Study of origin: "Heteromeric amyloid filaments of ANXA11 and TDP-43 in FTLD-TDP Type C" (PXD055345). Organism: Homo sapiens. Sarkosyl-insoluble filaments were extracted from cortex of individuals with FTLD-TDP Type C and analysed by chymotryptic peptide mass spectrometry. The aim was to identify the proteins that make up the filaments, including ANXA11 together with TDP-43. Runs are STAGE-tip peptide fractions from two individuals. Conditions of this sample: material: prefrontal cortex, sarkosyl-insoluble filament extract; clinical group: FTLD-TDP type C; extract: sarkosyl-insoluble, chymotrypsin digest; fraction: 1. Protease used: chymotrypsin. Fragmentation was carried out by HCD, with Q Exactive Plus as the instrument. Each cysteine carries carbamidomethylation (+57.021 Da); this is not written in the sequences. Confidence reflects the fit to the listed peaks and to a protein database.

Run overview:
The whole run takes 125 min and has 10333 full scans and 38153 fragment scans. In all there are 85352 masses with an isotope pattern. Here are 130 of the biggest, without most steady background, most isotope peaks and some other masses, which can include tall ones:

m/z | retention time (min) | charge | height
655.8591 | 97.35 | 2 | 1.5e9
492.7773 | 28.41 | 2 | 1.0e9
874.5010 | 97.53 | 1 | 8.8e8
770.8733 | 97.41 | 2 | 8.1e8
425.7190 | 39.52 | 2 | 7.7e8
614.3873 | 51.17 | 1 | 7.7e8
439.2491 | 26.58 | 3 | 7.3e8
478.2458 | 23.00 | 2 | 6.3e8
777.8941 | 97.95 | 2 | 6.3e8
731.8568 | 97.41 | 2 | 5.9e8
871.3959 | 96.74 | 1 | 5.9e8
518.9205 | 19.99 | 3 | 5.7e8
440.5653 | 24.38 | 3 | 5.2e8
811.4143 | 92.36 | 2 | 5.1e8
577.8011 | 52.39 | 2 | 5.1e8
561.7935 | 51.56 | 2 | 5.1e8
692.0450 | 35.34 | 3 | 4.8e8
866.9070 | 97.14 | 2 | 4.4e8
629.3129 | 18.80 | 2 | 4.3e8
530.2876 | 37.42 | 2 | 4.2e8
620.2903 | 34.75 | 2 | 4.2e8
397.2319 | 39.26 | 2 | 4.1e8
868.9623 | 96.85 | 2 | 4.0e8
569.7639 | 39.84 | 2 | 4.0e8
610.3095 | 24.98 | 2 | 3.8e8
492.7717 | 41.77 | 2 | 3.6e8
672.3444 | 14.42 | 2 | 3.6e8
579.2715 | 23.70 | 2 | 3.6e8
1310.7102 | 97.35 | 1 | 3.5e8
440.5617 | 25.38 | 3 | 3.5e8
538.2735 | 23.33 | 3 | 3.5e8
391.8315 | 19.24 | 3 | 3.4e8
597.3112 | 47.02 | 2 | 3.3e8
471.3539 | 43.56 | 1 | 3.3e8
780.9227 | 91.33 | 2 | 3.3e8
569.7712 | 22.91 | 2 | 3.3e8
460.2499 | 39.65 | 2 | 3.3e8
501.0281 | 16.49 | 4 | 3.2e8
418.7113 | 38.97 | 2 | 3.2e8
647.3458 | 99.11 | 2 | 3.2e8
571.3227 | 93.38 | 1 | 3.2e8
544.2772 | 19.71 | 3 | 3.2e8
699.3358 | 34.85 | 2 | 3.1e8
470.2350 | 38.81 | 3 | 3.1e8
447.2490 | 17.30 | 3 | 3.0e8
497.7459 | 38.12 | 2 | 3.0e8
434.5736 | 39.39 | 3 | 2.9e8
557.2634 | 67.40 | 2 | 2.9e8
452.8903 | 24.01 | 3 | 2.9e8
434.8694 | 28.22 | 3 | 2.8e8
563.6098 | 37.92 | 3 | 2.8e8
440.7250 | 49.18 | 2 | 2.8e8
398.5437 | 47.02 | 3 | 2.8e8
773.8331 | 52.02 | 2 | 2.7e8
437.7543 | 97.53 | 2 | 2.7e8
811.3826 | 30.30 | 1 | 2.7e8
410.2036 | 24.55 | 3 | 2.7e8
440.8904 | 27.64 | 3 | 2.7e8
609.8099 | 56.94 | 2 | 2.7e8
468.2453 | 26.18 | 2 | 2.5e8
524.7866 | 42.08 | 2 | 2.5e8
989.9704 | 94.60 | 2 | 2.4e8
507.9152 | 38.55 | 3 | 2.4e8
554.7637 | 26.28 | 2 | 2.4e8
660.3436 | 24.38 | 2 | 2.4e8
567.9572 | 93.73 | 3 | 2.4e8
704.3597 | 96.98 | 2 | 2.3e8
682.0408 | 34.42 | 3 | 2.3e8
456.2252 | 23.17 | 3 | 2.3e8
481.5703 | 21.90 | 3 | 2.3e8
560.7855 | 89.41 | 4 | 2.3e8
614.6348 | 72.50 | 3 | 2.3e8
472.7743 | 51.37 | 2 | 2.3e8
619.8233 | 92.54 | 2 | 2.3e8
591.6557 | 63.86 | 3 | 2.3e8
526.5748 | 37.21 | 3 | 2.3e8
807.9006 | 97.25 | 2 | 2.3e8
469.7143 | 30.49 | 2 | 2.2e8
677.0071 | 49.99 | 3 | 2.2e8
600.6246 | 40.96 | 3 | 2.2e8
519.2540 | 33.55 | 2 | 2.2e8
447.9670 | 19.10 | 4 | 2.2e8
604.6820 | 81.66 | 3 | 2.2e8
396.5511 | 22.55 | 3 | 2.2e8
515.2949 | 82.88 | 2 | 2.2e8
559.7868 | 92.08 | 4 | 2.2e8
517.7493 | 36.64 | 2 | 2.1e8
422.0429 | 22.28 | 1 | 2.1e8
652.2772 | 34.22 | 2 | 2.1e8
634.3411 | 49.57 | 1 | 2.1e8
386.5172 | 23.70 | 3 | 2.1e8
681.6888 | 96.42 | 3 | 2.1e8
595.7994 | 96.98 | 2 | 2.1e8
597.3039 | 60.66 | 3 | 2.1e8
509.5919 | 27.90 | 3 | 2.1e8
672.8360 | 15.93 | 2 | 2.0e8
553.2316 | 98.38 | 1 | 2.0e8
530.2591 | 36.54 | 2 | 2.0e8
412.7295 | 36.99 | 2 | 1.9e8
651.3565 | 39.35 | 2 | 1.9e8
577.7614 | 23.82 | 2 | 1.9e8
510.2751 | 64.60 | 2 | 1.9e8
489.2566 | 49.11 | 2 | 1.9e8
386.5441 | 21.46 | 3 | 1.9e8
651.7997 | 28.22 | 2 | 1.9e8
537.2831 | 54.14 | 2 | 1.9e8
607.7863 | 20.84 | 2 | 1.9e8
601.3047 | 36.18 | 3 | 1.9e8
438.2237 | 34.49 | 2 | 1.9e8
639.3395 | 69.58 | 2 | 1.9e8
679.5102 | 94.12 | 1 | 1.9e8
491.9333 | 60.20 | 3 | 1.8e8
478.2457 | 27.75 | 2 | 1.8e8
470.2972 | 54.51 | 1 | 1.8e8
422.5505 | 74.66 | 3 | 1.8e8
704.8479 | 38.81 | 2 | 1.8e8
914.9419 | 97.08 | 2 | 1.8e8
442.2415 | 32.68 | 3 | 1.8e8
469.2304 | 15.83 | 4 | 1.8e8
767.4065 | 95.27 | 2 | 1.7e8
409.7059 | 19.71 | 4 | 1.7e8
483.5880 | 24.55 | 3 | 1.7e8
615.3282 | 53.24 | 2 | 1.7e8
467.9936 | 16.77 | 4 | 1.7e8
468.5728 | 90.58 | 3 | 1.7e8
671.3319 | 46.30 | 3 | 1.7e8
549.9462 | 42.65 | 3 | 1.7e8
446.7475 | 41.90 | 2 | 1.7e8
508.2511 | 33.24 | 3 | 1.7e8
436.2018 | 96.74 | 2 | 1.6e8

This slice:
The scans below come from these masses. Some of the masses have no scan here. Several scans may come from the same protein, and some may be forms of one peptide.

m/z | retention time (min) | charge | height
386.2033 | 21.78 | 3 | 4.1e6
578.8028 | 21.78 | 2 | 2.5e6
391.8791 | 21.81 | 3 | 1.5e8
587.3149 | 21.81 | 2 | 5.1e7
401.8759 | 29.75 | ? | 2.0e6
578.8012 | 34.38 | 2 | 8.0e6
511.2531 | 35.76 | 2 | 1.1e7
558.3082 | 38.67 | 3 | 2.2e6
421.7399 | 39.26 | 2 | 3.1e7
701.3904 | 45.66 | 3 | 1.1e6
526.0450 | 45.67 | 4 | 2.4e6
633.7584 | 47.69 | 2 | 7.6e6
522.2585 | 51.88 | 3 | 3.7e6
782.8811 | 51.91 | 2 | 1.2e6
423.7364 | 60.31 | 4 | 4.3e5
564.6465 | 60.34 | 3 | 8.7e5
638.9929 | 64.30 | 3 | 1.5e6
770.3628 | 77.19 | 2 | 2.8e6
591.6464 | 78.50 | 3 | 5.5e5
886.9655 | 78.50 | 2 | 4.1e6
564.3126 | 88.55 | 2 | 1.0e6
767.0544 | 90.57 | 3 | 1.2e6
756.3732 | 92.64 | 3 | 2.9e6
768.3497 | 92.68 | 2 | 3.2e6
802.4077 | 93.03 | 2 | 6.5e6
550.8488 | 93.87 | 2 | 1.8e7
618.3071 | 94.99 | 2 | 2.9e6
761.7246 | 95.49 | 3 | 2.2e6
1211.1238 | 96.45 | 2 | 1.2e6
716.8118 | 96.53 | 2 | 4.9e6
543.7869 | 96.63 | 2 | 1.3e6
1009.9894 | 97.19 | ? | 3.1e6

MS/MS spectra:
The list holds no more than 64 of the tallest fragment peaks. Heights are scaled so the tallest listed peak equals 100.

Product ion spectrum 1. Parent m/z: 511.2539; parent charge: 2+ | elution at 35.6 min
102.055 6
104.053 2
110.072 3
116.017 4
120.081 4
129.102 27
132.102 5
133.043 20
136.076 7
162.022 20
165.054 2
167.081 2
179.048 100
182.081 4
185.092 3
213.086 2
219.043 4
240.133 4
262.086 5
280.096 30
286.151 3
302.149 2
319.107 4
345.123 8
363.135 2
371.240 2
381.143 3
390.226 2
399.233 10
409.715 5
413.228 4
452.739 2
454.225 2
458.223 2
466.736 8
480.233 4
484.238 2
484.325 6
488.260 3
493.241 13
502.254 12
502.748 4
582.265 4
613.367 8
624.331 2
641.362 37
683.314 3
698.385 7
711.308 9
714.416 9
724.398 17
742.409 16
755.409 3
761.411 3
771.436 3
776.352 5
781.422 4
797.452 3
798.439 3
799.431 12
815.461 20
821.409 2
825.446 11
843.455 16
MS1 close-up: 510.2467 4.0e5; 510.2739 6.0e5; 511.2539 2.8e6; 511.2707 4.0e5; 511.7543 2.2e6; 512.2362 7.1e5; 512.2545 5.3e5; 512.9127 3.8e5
Peak labels: y1 179.05, y2 280.10, y3 381.14, b2 286.15, b3 399.23, b5 641.36, b6 742.41, b7 843.46, y2-H2O 262.09, y3-H2O 363.14, b5-NH3 624.33, b6-H2O 724.40, b7-H2O 825.45, b7-H2O++ 413.23, a3 371.24, a5 613.37, a6 714.42, a7 815.46, immonium E 102.06, immonium C(cam) 133.04
Assignment: RELLETTC
Confidence: very high

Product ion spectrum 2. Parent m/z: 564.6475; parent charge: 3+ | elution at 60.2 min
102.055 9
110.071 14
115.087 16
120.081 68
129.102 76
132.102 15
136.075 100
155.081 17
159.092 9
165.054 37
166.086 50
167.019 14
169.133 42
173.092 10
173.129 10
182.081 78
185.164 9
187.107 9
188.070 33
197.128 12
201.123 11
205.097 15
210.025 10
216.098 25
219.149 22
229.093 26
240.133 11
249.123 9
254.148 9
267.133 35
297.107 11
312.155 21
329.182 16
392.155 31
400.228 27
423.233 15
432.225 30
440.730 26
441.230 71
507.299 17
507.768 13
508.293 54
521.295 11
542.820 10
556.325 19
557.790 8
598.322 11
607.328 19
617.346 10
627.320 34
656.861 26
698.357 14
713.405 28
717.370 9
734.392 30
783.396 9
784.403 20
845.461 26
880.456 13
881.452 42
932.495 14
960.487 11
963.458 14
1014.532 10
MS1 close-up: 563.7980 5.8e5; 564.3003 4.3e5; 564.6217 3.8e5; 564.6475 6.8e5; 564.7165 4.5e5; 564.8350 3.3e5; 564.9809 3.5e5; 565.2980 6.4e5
Peak labels: y1 166.09, y2 267.13, b6 627.32, b7 698.36, b10++ 557.79, b11++ 607.33, b12++ 656.86, b13++ 713.41, y2-H2O 249.12, b11-H2O++ 598.32, immonium F 120.08
Assignment: AGRINDAKCKVVITF
Confidence: very high

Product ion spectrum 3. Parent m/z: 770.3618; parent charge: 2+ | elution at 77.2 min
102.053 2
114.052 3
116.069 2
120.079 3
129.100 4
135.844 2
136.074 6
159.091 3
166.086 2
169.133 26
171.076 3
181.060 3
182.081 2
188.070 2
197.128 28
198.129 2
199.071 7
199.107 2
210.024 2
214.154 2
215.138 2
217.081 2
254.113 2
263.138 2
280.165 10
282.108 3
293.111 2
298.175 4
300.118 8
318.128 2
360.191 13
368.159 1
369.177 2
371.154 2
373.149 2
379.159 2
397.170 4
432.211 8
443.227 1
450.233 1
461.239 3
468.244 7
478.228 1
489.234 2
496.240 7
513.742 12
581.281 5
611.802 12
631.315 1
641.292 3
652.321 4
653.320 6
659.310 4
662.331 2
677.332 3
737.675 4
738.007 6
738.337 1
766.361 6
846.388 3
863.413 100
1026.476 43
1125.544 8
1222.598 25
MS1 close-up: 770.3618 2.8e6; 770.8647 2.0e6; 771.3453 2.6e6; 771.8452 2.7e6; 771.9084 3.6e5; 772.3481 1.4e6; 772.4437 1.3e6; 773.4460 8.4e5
Peak labels: y2 368.16, y4 581.28, y5 652.32, y6 766.36, y7 863.41, y7++ 432.21, y8 1026.48, y8++ 513.74, y9 1125.54, y10 1222.60, y10++ 611.80, y11++ 662.33, b2 217.08, b3 318.13, y7-NH3 846.39, y11-H2O++ 653.32, b2-H2O 199.07, b3-H2O 300.12, b4-H2O 397.17, b5-H2O 496.24, a1 102.05, internal PV-CO 169.13, internal PV 197.13, internal TP 199.11, internal VY 263.14, internal TPV-H2O 280.17, internal TPV 298.18, internal PVY 360.19, internal TPVY 461.24, immonium Y 136.07, immonium W 159.09
Assignment: ESTPVYPNAGRYW
Confidence: very high

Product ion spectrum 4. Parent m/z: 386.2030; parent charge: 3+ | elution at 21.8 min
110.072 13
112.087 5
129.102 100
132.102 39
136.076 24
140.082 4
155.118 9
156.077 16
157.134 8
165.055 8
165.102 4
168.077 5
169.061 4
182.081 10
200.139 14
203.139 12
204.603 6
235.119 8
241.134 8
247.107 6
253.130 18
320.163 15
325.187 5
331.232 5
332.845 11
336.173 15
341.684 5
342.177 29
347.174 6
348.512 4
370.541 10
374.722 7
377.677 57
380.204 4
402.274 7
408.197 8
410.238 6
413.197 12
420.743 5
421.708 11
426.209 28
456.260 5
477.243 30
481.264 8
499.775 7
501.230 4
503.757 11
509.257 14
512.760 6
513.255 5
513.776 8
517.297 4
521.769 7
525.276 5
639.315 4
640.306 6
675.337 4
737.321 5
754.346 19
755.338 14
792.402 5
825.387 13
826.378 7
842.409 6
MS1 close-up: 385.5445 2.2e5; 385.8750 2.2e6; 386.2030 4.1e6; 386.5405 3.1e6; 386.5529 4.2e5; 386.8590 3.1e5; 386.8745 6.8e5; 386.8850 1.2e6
Peak labels: y1 132.10, y2 203.14, y3 331.23, y4 402.27, y5 517.30, b2 169.06, b4 426.21, b5 525.28, b6 640.31, b7 755.34, b8 826.38, b10++ 513.26, b4-H2O 408.20, b4-H2O++ 204.60, b7-H2O 737.32, precursor-H2O+++ 380.20, immonium R-NH3 112.09
Assignment: (pyro)-QGTRVDDAKAL
Confidence: very high

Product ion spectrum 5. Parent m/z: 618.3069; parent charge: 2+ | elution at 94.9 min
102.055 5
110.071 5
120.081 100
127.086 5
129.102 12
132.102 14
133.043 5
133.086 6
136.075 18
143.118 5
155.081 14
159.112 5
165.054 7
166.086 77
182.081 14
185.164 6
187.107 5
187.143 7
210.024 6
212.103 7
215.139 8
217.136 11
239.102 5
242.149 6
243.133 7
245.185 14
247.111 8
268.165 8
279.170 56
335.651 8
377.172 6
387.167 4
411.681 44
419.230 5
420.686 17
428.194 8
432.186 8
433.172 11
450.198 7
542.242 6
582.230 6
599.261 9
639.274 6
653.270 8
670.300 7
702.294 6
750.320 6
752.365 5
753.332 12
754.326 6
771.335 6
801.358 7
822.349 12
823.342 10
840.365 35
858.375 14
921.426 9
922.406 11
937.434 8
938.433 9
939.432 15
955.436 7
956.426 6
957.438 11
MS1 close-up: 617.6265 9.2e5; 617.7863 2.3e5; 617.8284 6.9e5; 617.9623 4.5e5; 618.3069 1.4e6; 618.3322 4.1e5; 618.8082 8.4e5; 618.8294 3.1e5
Peak labels: y1 166.09, y2 279.17, b2 155.08, b3 268.17, b4 428.19, b5 542.24, b6 599.26, b7 670.30, b8 771.34, b9 858.38, b10 957.44, b6-NH3 582.23, b7-NH3 653.27, b8-H2O 753.33, b8-NH3 754.33, b9-H2O 840.37, b10-H2O 939.43, a2 127.09, internal SV-CO 159.11, internal SV 187.11, immonium F 120.08, immonium C(cam) 133.04
Assignment: GPLCNGATSVLF
Confidence: very high

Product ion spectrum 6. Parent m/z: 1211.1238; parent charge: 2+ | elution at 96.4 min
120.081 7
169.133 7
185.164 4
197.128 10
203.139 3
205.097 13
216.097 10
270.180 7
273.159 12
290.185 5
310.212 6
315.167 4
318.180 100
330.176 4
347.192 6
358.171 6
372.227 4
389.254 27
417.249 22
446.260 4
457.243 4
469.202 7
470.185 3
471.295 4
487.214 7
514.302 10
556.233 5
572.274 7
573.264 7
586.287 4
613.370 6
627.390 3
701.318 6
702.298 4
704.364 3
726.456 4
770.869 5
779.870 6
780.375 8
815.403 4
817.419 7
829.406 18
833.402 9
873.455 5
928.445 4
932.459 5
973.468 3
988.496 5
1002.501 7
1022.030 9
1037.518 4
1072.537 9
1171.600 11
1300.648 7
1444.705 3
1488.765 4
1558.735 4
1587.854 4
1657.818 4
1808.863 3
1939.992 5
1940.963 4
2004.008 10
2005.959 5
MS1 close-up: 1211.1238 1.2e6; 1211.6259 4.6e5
Peak labels: y2 203.14, y4 347.19, y5 446.26, y8 704.36, y9 833.40, y10 932.46, y20 2004.01, y20++ 1002.50, b2 205.10, b3 318.18, b4 417.25, b5 514.30, b6 613.37, b7 726.46, b14 1488.77, b15 1587.85, b20++ 1037.52, y20-CH4SO 1939.99, b21-NH3++ 1072.54, a3 290.19, a4 389.25, internal VP-CO 169.13, internal VP 197.13, internal SGA 216.10, internal GIV 270.18, internal IVP 310.21, internal EKG 315.17, internal GSNV 358.17, internal KGSV 372.23, internal PVLM(ox)D 572.27, internal PVLM(ox)DE 701.32, immonium F 120.08
Assignment: FGIVPVLM(ox)DEKGSVVEGSNVSGAL with an M+1 precursor
Confidence: very high

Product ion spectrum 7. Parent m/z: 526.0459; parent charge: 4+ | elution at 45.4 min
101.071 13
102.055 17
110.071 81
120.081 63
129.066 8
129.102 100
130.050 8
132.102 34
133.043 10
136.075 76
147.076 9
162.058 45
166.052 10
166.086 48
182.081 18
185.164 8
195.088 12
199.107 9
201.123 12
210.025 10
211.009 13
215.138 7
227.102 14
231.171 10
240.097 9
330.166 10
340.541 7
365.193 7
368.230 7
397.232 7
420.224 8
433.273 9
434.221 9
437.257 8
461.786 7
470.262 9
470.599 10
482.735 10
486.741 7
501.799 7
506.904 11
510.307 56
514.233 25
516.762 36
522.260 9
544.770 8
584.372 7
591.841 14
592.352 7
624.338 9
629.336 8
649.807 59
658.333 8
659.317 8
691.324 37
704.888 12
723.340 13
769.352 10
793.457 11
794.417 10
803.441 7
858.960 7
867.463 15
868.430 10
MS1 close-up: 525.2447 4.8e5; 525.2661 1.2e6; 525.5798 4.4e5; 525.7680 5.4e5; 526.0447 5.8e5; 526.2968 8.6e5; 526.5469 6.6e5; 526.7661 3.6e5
Peak labels: y1 132.10, y2 231.17, y3 368.23, y7 793.46, y7++ 397.23, b2++ 129.10, b5 584.37, b14++ 803.44, b15++ 867.46, b16+++ 624.34, b15-NH3++ 858.96, internal VQH 365.19, immonium Q 101.07, immonium E 102.06, immonium H 110.07, immonium C(cam) 133.04
Assignment: KKIVDEAVKHCPTVQHVL
Confidence: high

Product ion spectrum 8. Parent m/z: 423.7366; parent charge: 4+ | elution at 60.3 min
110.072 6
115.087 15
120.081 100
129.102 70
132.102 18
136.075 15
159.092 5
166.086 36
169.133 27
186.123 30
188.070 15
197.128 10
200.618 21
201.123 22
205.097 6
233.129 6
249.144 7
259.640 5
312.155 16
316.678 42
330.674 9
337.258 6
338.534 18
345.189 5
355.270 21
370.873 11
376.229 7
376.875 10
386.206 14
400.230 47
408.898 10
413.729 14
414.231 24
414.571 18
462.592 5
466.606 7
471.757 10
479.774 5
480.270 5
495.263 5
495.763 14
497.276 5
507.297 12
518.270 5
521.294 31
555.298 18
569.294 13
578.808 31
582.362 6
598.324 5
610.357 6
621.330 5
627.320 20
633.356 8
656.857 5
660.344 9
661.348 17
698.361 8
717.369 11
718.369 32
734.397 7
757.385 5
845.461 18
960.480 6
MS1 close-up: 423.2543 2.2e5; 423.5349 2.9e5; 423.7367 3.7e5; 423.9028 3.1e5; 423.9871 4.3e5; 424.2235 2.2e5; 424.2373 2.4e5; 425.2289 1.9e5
The same neutral mass as scan 2, in a different charge state and at about the same time. Shared peaks include scan 2's b6, b7, b12++ and y1.
Peak labels: y1 166.09, b6 627.32, b7 698.36, b8++ 413.73, b12++ 656.86, b5-NH3 495.26, b11-H2O++ 598.32, immonium F 120.08
Assignment: AGRINDAKCKVVITF
Confidence: high

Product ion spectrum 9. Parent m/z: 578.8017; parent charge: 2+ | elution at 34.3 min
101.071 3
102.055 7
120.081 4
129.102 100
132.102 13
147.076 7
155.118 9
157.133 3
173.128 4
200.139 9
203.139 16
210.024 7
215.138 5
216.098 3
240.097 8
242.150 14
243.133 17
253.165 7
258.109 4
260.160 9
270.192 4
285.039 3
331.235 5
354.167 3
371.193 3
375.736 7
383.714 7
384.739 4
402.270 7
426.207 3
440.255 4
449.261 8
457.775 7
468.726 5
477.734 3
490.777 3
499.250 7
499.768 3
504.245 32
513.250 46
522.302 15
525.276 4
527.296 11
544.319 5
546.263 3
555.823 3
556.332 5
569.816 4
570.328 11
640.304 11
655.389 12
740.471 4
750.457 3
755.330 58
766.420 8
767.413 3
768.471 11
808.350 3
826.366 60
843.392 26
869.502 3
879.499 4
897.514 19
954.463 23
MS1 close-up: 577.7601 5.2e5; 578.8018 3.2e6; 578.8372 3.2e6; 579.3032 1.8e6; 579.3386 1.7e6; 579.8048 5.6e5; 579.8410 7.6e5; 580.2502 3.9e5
The same neutral mass as scan 4, in a different charge state, but 12 min later. Recurring here: scan 4's b6, b7, b8, b10++, y1, y2, y3 and y4.
Peak labels: y1 132.10, y2 203.14, y3 331.24, y4 402.27, b4 426.21, b5 525.28, b6 640.30, b7 755.33, b8 826.37, b9 954.46, b9++ 477.73, b10++ 513.25, b8-H2O 808.35, b9-H2O++ 468.73, b10-H2O++ 504.25, immonium Q 101.07
Assignment: (pyro)-QGTRVDDAKAL
Confidence: very high
Likely co-fragmented peptide: IRQEKLEQL (2+), giving y2 260.16, b2 270.19, b4 527.30, b5 655.39, b6 768.47, b7 897.51

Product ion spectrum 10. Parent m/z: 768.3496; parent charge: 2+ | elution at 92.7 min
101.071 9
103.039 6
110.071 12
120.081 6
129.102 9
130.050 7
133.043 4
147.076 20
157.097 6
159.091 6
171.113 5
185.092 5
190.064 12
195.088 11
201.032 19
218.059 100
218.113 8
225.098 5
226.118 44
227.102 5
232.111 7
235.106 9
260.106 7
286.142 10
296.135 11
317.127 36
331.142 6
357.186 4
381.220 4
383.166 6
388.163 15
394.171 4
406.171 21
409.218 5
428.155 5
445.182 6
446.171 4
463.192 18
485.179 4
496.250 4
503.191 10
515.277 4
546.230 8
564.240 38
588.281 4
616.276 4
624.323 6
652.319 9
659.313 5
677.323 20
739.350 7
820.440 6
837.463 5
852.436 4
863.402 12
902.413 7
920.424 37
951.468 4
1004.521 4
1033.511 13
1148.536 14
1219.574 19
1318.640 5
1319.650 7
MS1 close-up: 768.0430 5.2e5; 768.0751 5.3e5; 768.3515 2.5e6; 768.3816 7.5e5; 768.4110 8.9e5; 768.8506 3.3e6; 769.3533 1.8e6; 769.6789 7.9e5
Peak labels: y3 406.17, y4 463.19, y5 564.24, y6 677.32, y7 863.40, y8 920.42, y9 1033.51, y10 1148.54, y11 1219.57, y12 1318.64, b2 218.06, b3 317.13, b4 388.16, b5 503.19, b6 616.28, y4-H2O 445.18, y5-H2O 546.23, y6-H2O 659.31, y8-H2O 902.41, b5-H2O 485.18, a2 190.06, a6 588.28, internal VA 171.11, internal GH 195.09, internal HS 225.10, internal CV-CO 232.11, internal CV 260.11, internal VAD 286.14, internal TGH 296.14, internal CVA 331.14, internal TGHS 383.17, internal ITGH 409.22, internal CVAD 446.17, immonium H 110.07, immonium C(cam) 133.04, immonium W 159.09, y12 isotope 1319.65
Assignment: GCVADIGWITGHSY
Confidence: very high

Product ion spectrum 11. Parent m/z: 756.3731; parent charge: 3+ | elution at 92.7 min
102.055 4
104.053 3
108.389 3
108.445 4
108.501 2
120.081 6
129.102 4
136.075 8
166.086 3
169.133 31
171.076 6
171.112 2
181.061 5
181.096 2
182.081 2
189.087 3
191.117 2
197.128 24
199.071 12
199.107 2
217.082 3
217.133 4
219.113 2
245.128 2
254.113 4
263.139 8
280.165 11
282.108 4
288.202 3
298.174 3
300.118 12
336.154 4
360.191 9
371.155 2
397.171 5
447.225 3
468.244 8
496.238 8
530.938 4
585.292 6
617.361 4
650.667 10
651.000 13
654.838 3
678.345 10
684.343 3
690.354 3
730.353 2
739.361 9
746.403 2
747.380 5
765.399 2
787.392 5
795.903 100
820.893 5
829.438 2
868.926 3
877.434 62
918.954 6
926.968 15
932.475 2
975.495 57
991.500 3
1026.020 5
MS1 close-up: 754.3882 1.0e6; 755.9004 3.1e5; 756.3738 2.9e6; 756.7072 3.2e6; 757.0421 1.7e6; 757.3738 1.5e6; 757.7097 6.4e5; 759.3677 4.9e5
Relative to scan 3, this peptide measures about 727.39 Da heavier. Shared peaks include that scan's b2. Shifted by that mass, divided by the ion's charge: that scan's y7++ to 795.90 (y13++ here), y8++ to 877.43 (y14++ here), y10++ to 975.50 (y16++ here), y11++ to 1026.02 (y17++ here).
Peak labels: y2 288.20, y5 617.36, y6 746.40, y7 932.48, y10++ 654.84, y11++ 690.35, y12++ 747.38, y13++ 795.90, y14++ 877.43, y15++ 926.97, y16++ 975.50, y16+++ 650.67, y17++ 1026.02, b2 217.08, y13-NH3++ 787.39, y14-NH3++ 868.93, b2-H2O 199.07, b3-H2O 300.12, b4-H2O 397.17, b5-H2O 496.24, a1 102.06, a2 189.09, internal PV-CO 169.13, internal TP-CO 171.11, internal TP-H2O 181.10, internal PV 197.13, internal TP 199.11, internal VY 263.14, internal TPV-H2O 280.17, internal TPV 298.17, internal PVY 360.19, immonium Y 136.08, y16+++ isotope 651.00
Assignment: ESTPVYPNAGRYWETVERL
Confidence: very high

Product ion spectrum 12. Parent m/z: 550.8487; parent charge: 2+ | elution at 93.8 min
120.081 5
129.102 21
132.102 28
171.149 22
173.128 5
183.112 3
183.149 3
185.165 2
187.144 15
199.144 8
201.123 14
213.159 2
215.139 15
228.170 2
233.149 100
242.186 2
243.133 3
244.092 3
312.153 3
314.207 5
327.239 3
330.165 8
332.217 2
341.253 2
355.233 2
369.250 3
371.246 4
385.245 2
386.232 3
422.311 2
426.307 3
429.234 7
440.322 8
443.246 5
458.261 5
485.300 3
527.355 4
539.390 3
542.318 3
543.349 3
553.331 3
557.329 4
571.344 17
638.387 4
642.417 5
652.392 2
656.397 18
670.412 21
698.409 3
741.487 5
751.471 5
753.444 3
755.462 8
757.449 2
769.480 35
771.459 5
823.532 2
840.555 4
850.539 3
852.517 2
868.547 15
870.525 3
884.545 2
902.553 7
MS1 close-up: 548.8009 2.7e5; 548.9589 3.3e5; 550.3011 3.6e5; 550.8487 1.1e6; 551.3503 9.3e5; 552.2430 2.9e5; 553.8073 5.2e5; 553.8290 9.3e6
Peak labels: y1 132.10, y2 233.15, y3 332.22, y8 902.55, b2 199.14, b3 327.24, b4 440.32, b5 527.36, b6 656.40, b7 769.48, b7++ 385.25, b8 868.55, b9++ 485.30, y2-H2O 215.14, y3-H2O 314.21, y8-H2O 884.55, b4-H2O 422.31, b6-H2O 638.39, b7-H2O 751.47, b8-H2O 850.54, a2 171.15, a7 741.49, a8 840.56, internal LS-CO 173.13, internal LS-H2O 183.11, internal IV-CO 185.17, internal LS 201.12, internal IV 213.16, internal VK 228.17, internal KL 242.19, internal EI 243.13, internal LSE-H2O 312.15, internal LSE 330.17, internal VKL 341.25, internal SEIV 429.23, internal LSEI 443.25, internal KLSE 458.26
Assignment: VVKLSEIVTL
Confidence: very high

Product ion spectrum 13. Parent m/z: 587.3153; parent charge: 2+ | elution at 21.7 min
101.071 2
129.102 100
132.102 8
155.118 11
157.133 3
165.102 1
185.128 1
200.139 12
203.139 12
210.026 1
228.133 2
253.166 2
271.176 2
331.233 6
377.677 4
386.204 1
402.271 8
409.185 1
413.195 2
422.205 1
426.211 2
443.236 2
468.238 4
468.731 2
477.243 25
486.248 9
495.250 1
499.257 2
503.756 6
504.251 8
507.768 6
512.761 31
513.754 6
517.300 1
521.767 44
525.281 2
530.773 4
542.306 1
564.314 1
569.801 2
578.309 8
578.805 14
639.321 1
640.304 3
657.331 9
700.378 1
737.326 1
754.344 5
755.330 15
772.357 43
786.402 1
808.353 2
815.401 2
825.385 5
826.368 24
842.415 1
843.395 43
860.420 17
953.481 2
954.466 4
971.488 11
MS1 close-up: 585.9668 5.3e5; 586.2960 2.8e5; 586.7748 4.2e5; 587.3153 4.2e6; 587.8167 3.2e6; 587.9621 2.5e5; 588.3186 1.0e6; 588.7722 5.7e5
Relative to scan 9, this peptide measures about 17.03 Da heavier. Shared peaks include scan 9's y1, y2, y3 and y4. Moved by the same mass: that scan's b4 to 443.24, b5 to 542.31, b6 to 657.33, b7 to 772.36, b8 to 843.40.
Peak labels: y1 132.10, y2 203.14, y3 331.23, y4 402.27, y5 517.30, b4 443.24, b5 542.31, b6 657.33, b7 772.36, b8 843.40, b8++ 422.21, b9 971.49, b9++ 486.25, b10++ 521.77, y2-H2O 185.13, b4-NH3 426.21, b5-NH3 525.28, b6-H2O 639.32, b6-NH3 640.30, b7-H2O 754.34, b7-NH3 755.33, b7-H2O++ 377.68, b8-H2O 825.39, b8-NH3 826.37, b8-H2O++ 413.20, b9-H2O 953.48, b9-NH3 954.47, b9-H2O++ 477.24, b10-H2O++ 512.76, a1 101.07, a8 815.40, precursor-H2O++ 578.31, precursor-NH3++ 578.81, internal AK 200.14, internal AKA 271.18, internal DAKA 386.20
Assignment: QGTRVDDAKAL
Confidence: very high

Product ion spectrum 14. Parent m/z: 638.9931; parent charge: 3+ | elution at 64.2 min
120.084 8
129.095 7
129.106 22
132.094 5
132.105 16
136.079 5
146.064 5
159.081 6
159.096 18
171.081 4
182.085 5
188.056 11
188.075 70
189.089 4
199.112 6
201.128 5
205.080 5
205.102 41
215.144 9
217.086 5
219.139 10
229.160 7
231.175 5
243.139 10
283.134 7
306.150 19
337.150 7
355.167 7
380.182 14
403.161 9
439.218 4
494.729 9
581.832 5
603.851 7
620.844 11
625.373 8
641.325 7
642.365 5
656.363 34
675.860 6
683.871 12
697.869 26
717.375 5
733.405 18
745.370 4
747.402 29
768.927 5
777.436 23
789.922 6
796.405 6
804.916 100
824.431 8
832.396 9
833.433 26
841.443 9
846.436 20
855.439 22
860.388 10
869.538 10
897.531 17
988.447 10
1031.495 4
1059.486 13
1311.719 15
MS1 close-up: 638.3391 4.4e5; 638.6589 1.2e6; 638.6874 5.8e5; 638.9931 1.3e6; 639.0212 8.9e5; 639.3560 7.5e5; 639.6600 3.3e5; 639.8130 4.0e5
Peak labels: b7 777.44, b11++ 641.33, b12++ 697.87, b13++ 747.40, b14++ 804.92, b15++ 855.44, y3-H2O 403.16, b14-NH3++ 796.41, b15-H2O++ 846.44
Assignment: LHRVVGDSRCTLVDTW with an M+1 precursor
Confidence: high

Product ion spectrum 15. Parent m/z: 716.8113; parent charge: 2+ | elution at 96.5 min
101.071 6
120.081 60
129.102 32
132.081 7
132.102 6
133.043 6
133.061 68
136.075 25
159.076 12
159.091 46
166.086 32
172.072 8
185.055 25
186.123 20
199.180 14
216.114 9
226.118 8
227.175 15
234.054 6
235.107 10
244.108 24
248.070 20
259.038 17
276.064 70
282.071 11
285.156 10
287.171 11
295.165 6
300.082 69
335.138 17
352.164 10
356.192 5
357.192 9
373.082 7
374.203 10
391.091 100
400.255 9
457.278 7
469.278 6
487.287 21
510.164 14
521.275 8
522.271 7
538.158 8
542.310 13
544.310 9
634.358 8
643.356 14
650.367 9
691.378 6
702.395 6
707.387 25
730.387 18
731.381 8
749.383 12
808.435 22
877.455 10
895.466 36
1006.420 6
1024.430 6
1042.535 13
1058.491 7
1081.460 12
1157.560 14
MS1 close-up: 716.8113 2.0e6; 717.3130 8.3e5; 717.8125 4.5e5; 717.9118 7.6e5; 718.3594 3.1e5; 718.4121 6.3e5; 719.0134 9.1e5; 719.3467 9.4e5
Peak labels: y1 166.09, y2 352.16, y4 522.27, y5 650.37, y6 707.39, y7 808.44, y8 895.47, y9 1042.54, y10 1157.56, b2 276.06, b3 391.09, b4 538.16, b9 1024.43, b10 1081.46, y8-H2O 877.46, b3-H2O 373.08, b9-H2O 1006.42, a2 248.07, a4 510.16, internal TG 159.08, internal GK 186.12, internal GW-CO 216.11, internal FS 235.11, internal GW 244.11, internal TGK 287.17, internal IGW 357.19, internal STGK 374.20, internal TGKI 400.26, immonium F 120.08, immonium C(cam) 133.04, immonium W 159.09
Assignment: DCDFSTGKIGWF
Confidence: very high

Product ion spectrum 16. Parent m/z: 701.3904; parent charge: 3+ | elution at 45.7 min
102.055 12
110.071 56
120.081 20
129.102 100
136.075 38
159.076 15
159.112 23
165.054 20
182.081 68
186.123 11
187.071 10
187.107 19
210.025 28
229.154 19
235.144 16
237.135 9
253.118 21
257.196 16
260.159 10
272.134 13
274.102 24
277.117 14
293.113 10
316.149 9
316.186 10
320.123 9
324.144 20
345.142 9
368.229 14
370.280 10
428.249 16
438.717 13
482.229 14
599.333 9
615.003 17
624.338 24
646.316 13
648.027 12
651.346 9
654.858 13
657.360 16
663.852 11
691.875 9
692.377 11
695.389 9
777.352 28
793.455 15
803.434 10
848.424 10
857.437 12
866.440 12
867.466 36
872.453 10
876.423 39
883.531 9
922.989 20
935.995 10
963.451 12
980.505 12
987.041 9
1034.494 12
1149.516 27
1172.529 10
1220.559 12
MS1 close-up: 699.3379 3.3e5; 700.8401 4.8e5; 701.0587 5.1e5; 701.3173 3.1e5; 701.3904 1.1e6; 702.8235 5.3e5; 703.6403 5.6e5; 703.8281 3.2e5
Peak labels: y3 368.23, y7 793.46, y15++ 866.44, y16++ 922.99, y17++ 987.04, b2 257.20, b2++ 129.10, b3 370.28, b8 883.53, b11++ 654.86, b14++ 803.43, b15++ 867.47, b16++ 936.00, y15-H2O++ 857.44, precursor-NH3+++ 695.39, internal EAVK 428.25, immonium E 102.06, immonium H 110.07
Assignment: KKIVDEAVKHCPTVQHVL with an M+1 precursor
Confidence: high

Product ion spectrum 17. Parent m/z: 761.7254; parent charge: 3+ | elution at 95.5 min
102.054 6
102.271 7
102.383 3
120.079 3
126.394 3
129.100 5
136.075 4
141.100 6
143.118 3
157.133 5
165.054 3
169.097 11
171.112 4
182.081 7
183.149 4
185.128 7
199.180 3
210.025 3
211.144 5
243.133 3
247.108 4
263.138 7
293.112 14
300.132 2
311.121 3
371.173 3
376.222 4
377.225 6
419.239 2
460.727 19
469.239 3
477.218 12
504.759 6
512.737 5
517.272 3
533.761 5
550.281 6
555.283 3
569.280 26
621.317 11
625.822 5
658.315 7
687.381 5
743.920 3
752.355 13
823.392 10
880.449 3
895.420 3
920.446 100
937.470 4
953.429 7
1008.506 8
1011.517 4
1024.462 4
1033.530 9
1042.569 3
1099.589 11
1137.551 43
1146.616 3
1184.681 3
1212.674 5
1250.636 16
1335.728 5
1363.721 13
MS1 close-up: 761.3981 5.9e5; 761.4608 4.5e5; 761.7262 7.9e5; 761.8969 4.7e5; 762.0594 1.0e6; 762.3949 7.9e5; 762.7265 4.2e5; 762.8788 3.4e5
Peak labels: y2 263.14, y3 419.24, y4 550.28, y5 621.32, y6 752.36, y7 823.39, y8 920.45, y8++ 460.73, y9 1033.53, y9++ 517.27, y10 1146.62, b2 185.13, b8 880.45, b9 937.47, b9++ 469.24, b10 1008.51, b10++ 504.76, b11 1137.55, b11++ 569.28, b12 1250.64, b12++ 625.82, b13 1363.72, a2 157.13, a13 1335.73, internal AP 169.10, internal LP-CO 183.15, internal LP 211.14, internal EI 243.13, internal PAMA 371.17, internal PAMAMR 658.32, immonium E 102.05, immonium F 120.08
Assignment: IAPRPSEEGAEILPAMAMRPF
Confidence: very high

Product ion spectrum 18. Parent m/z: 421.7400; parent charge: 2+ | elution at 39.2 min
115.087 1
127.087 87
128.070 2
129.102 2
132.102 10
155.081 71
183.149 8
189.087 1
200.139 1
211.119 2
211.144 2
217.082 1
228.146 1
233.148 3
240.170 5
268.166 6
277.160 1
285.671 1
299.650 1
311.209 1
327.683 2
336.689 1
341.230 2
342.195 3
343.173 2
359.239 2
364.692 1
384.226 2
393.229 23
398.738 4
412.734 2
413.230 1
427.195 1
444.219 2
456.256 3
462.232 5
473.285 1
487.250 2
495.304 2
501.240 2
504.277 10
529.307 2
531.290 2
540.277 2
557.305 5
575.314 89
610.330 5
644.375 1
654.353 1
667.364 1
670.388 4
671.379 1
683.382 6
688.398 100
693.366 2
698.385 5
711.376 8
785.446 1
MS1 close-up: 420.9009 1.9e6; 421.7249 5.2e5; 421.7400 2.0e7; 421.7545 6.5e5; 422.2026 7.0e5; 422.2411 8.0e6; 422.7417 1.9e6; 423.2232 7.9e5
Peak labels: y1 132.10, y2 233.15, y4 504.28, y5 575.31, y6 688.40, y7 785.45, y7++ 393.23, b2 155.08, b3 268.17, b5 495.30, b6 610.33, b7 711.38, y4-NH3 487.25, y5-H2O 557.31, y6-H2O 670.39, y7-H2O++ 384.23, b7-H2O 693.37, a2 127.09, a3 240.17, a7 683.38, precursor-H2O++ 412.73, precursor-NH3++ 413.23, internal PL-CO 183.15, internal DT-CO 189.09, internal PL 211.14, internal DT 217.08, internal AR 228.15, internal LAR 341.23, internal ARD 343.17, internal ARDT 444.22, internal LARD 456.26, internal PLARDT 654.35
Assignment: GPLARDTL
Confidence: very high

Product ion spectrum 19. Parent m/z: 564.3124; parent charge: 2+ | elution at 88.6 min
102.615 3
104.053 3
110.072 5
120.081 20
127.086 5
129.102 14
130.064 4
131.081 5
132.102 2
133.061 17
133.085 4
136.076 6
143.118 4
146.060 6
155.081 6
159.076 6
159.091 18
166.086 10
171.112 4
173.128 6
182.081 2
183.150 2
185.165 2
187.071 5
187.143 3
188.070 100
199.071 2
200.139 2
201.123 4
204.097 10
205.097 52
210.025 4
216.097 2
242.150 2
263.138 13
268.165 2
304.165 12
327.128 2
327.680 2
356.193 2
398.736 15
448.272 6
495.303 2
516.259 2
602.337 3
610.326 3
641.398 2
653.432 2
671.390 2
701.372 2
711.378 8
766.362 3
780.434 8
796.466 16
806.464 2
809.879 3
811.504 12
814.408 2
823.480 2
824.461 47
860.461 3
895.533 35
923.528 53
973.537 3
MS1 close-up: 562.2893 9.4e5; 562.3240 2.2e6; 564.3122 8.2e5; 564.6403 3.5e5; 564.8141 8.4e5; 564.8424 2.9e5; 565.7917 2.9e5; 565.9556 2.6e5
Against scan 18, this peptide measures about 285.14 Da heavier. Recurring here: that scan's b2, b3, b5, b6 and b7. Shifted by that mass: that scan's y5 to 860.46 (y7 here), y6 to 973.54 (y8 here).
Peak labels: y1 205.10, y2 304.17, y7 860.46, y8 973.54, b2 155.08, b3 268.17, b5 495.30, b6 610.33, b7 711.38, b7++ 356.19, b8 824.46, b9 923.53, a2 127.09, a8 796.47, a9 895.53, immonium W 159.09
Assignment: GPLARDTLVW
Confidence: very high

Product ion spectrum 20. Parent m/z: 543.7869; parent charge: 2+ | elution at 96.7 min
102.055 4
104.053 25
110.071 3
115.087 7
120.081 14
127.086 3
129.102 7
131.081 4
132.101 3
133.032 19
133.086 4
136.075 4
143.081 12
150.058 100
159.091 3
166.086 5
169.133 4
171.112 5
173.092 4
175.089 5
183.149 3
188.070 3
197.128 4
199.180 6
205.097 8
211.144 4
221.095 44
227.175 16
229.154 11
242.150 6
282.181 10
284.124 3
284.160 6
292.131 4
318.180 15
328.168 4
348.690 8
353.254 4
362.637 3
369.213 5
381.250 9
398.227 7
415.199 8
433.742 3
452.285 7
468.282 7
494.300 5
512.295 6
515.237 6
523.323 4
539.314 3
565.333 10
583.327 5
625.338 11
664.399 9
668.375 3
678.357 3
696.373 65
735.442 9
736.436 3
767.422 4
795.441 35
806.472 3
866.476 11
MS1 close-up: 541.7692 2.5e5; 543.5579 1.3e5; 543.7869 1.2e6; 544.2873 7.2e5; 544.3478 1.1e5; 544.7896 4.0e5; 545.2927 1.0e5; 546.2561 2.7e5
Peak labels: y1 150.06, y2 221.10, y3 292.13, b3 328.17, b4 415.20, b6 625.34, b7 696.37, b8 795.44, b9 866.48, b7-H2O 678.36, a7 668.38, internal AA-CO 115.09, internal AA 143.08, internal PV-CO 169.13, internal AV 171.11, internal PL-CO 183.15, internal PV 197.13, internal PL 211.14, internal AVA 242.15, internal PLA 282.18, internal PVS 284.16, internal SPLA 369.21, internal PLAV 381.25, internal PLAVA 452.29, internal PVSPL 494.30, internal PLAVAA 523.32, internal PVSPLA 565.33, immonium M 104.05
Assignment: MPVSPLAVAAM
Confidence: very high

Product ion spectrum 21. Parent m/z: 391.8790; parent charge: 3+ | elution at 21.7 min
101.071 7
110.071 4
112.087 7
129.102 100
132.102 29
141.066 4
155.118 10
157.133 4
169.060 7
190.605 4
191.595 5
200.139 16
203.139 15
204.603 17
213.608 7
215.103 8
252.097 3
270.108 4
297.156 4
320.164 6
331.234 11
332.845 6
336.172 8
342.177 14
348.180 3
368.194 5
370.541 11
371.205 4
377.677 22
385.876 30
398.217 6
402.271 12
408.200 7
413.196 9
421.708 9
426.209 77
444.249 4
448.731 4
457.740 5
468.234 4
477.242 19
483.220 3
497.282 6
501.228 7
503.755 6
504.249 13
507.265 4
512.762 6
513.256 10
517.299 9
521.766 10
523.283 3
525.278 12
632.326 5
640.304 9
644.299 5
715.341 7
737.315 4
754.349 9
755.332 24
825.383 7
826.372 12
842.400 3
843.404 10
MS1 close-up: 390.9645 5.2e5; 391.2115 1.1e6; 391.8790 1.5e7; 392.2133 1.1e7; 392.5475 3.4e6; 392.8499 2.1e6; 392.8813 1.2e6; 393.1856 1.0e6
The same neutral mass as scan 13, at another charge and at about the same time. Recurring here: scan 13's b8, b10++, y1, y2, y3, y4 and y5.
Peak labels: y1 132.10, y2 203.14, y3 331.23, y4 402.27, y5 517.30, y6 632.33, y8++ 444.25, y10++ 523.28, b8 843.40, b10++ 521.77, b2-NH3 169.06, b3-NH3 270.11, b4-NH3 426.21, b4-NH3++ 213.61, b5-NH3 525.28, b6-NH3 640.30, b6-H2O++ 320.16, b7-H2O 754.35, b7-NH3 755.33, b7-H2O++ 377.68, b8-H2O 825.38, b8-NH3 826.37, b8-H2O++ 413.20, b9-H2O++ 477.24, b10-H2O++ 512.76, b10-NH3++ 513.26, a1 101.07, precursor-H2O+++ 385.88, internal AK 200.14, internal VD 215.10, internal RVD 371.21, immonium R-NH3 112.09
Assignment: QGTRVDDAKAL
Confidence: very high

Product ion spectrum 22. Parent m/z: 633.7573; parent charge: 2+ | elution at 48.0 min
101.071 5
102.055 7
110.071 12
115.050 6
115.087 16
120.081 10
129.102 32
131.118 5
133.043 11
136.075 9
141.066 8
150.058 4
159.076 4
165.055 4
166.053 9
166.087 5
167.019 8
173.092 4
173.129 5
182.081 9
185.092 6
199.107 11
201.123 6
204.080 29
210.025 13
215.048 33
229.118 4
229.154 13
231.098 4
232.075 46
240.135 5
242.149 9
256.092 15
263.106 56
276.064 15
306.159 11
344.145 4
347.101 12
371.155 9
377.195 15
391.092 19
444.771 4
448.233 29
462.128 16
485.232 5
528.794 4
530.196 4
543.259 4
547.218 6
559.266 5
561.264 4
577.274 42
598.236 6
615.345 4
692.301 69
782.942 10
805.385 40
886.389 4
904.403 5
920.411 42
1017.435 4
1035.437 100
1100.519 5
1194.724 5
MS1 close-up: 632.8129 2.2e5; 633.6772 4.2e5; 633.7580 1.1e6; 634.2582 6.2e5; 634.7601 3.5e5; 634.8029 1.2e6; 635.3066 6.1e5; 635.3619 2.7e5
Peak labels: y1 150.06, y2 306.16, y3 377.20, y4 448.23, y5 577.27, y6 692.30, y7 805.39, y8 920.41, y9 1035.44, y10++ 598.24, b2 232.08, b3 347.10, b4 462.13, y5-H2O 559.27, y9-H2O 1017.44, a2 204.08, internal DL-CO 201.12, internal DL 229.12, internal CD 276.06, internal DDL 344.15, internal CDD 391.09, immonium E 102.06, immonium C(cam) 133.04
Assignment: ACDDLDEAARM
Confidence: very high

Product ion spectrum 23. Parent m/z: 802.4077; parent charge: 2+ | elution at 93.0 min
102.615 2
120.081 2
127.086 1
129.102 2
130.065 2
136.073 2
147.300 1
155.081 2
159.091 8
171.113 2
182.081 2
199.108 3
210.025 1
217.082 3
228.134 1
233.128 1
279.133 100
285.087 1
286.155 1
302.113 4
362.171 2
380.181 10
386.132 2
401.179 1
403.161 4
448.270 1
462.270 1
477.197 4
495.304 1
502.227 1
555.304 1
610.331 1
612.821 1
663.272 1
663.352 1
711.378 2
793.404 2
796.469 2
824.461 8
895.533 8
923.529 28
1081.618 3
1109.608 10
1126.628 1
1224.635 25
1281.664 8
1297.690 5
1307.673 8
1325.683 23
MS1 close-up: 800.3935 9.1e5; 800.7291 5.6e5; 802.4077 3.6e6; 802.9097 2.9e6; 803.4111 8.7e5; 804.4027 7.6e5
Relative to scan 19, this peptide measures about 476.19 Da heavier. Recurring here: that scan's b2, b5, b6, b7, b8 and b9.
Peak labels: y1 182.08, y2 279.13, y3 380.18, b2 155.08, b5 495.30, b6 610.33, b7 711.38, b8 824.46, b9 923.53, b9++ 462.27, b10 1109.61, b10++ 555.30, b11 1224.64, b11++ 612.82, b12 1325.68, y3-H2O 362.17, y4-H2O 477.20, y5-H2O 663.27, b12-H2O 1307.67, a2 127.09, a8 796.47, a9 895.53, a10 1081.62, a12 1297.69, precursor-H2O++ 793.40, internal TP-CO 171.11, internal TP 199.11, internal DT 217.08, internal VW 286.16, internal WD 302.11, internal VWD 401.18, internal WDT 403.16, internal VWDT 502.23, immonium Y 136.07, immonium W 159.09
Assignment: GPLARDTLVWDTPY
Confidence: very high

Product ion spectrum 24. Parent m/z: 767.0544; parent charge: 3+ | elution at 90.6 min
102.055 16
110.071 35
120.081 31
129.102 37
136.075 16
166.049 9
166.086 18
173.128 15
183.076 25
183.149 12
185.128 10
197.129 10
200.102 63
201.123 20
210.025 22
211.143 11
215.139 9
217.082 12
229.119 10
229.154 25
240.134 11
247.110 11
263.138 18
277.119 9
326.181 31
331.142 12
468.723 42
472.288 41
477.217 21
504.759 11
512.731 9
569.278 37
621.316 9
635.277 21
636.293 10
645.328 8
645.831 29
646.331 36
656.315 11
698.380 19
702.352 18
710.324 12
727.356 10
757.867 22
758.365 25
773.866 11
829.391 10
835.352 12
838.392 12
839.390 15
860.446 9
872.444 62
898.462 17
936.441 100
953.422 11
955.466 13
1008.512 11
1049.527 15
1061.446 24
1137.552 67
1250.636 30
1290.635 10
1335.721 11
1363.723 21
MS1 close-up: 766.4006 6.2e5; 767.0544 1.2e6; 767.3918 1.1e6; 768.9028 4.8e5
Compared with scan 17, this peptide measures about 15.99 Da heavier. Shared peaks include that scan's b10, b10++, b11, b11++, b12, b13, y2 and y5. Shifted by that mass, divided by the ion's charge: that scan's y7 to 839.39, y8 to 936.44, y8++ to 468.72, y9 to 1049.53.
Peak labels: y1 166.09, y2 263.14, y5 621.32, y7 839.39, y8 936.44, y8++ 468.72, y9 1049.53, y11++ 646.33, b2 185.13, b10 1008.51, b10++ 504.76, b11 1137.55, b11++ 569.28, b12 1250.64, b13 1363.72, y8-CH4SO 872.44, a13 1335.72, immonium E 102.06, immonium F 120.08
Assignment: IAPRPSEEGAEILPAM(ox)AMRPF
Confidence: high

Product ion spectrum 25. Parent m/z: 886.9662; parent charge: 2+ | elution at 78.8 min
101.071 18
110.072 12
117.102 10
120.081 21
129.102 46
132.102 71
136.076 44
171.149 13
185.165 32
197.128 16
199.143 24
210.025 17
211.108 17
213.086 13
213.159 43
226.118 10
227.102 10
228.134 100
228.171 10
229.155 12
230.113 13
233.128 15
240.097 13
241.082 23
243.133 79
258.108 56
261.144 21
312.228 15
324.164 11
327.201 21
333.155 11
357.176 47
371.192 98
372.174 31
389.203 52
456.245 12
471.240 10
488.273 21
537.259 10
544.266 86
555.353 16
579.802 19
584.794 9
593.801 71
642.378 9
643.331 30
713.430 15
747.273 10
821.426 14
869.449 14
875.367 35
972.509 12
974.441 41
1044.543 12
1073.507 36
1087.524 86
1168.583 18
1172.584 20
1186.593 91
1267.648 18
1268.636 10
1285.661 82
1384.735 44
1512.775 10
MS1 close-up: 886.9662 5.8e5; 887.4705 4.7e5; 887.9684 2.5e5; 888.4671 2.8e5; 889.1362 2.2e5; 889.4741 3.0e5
Peak labels: y1 132.10, y2 261.14, y3 389.20, y4 488.27, b2 213.16, b3 312.23, b5 555.35, b6 642.38, b11 1087.52, b11++ 544.27, b12 1186.59, b12++ 593.80, b13 1285.66, b13++ 643.33, b14 1384.74, b15 1512.78, b16++ 821.43, y2-H2O 243.13, y3-H2O 371.19, y3-NH3 372.17, y4-NH3 471.24, b12-H2O 1168.58, b12-H2O++ 584.79, b13-H2O 1267.65, b13-NH3 1268.64, a2 185.17, internal VV-CO 171.15, internal VV 199.14, internal VQ 228.13, internal VK 228.17, internal QE-CO 230.11, internal QE-H2O 240.10, internal QE 258.11, internal VVQ 327.20, internal VQE 357.18, internal VVQE 456.25, immonium Q 101.07
Assignment: IVVKDSAGDSDVVVQEL
Confidence: very high

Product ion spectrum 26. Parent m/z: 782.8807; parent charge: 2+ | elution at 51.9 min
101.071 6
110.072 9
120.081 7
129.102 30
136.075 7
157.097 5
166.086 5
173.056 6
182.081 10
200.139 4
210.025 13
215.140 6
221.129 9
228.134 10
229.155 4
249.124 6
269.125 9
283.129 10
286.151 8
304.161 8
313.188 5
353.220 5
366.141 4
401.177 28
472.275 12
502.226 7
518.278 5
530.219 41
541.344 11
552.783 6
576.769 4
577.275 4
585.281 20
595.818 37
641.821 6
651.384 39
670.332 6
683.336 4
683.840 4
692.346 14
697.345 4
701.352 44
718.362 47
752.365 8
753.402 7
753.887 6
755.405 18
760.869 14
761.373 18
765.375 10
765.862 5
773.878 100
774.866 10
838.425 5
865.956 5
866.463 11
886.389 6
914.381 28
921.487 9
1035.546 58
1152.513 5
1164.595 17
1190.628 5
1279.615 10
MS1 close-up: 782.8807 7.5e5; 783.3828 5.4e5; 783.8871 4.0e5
Peak labels: y1 182.08, y2 283.13, y5 651.38, y9 1035.55, y9++ 518.28, y10 1164.60, y11 1279.62, y12++ 718.36, b2 286.15, b3 401.18, b4 530.22, b8 914.38, b10++ 585.28, b11++ 641.82, b12++ 692.35, b2-NH3 269.13, b10-NH3++ 576.77, b12-H2O++ 683.34, b12-NH3++ 683.84, a4 502.23, a8 886.39, precursor-H2O++ 773.88, internal IT 215.14, immonium Y 136.08, b10-NH3++ isotope 577.28
Assignment: ERDEPGTEVRITY
Confidence: very high

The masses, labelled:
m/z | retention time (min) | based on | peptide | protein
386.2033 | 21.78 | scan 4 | (pyro)-QGTRVDDAKAL | SUCLA2
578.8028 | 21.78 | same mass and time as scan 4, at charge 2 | (pyro)-QGTRVDDAKAL | SUCLA2
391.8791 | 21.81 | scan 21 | QGTRVDDAKAL | SUCLA2
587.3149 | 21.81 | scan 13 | QGTRVDDAKAL | SUCLA2
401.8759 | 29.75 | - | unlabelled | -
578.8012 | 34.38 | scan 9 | (pyro)-QGTRVDDAKAL | SUCLA2
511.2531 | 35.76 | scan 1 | RELLETTC | ACSS1
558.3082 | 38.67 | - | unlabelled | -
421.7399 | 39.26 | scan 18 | GPLARDTL | ACSS1 (or a close relative)
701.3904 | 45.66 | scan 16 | KKIVDEAVKHCPTVQHVL with an M+1 precursor | ACSS1
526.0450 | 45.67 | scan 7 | KKIVDEAVKHCPTVQHVL | ACSS1
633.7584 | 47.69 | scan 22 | ACDDLDEAARM | SUCLA2
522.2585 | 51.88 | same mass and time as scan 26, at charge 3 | ERDEPGTEVRITY | ACSS1
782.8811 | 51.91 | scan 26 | ERDEPGTEVRITY | ACSS1
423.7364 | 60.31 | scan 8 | AGRINDAKCKVVITF | ACSS1
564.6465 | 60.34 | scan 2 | AGRINDAKCKVVITF | ACSS1
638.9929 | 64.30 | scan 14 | LHRVVGDSRCTLVDTW with an M+1 precursor | ACSS1
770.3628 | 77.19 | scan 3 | ESTPVYPNAGRYW | ACSS1
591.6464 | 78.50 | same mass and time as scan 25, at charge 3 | IVVKDSAGDSDVVVQEL | ACSS1
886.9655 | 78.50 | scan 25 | IVVKDSAGDSDVVVQEL | ACSS1
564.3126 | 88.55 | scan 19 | GPLARDTLVW | ACSS1
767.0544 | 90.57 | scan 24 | IAPRPSEEGAEILPAM(ox)AMRPF | ACSS1
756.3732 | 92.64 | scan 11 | ESTPVYPNAGRYWETVERL | ACSS1
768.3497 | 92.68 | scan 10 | GCVADIGWITGHSY | ACSS1
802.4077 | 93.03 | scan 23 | GPLARDTLVWDTPY | ACSS1
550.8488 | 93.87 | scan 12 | VVKLSEIVTL | SUCLA2
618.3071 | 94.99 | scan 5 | GPLCNGATSVLF | ACSS1
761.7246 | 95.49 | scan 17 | IAPRPSEEGAEILPAMAMRPF | ACSS1
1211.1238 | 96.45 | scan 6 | FGIVPVLM(ox)DEKGSVVEGSNVSGAL with an M+1 precursor | ACSS1
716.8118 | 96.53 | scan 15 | DCDFSTGKIGWF | ACSS1
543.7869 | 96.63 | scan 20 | MPVSPLAVAAM | ACSS1
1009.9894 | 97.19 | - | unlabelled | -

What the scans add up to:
- Scans 1, 2, 3, 5, 6, 7, 8, 10, 11, 14, 15, 16, 17, 18, 19, 20, 23, 24, 25 and 26: 17 peptides of Acetyl-coenzyme A synthetase 2-like, mitochondrial (ACSS1, Q9NUB1). These scans cover residues 74-87, 92-103, 131-151, 172-182, 205-219, 232-249, 332-345, 349-379, 428-443, 453-497 and 596-612 of its 689 residues. 1 of the peptides could also come from a close relative.
- Scans 4, 9, 12, 13, 21 and 22: 3 peptides of Succinate--CoA ligase [ADP-forming] subunit beta, mitochondrial (SUCLA2, Q9P2R7). These scans cover residues 409-419 and 429-449 of its 463 residues.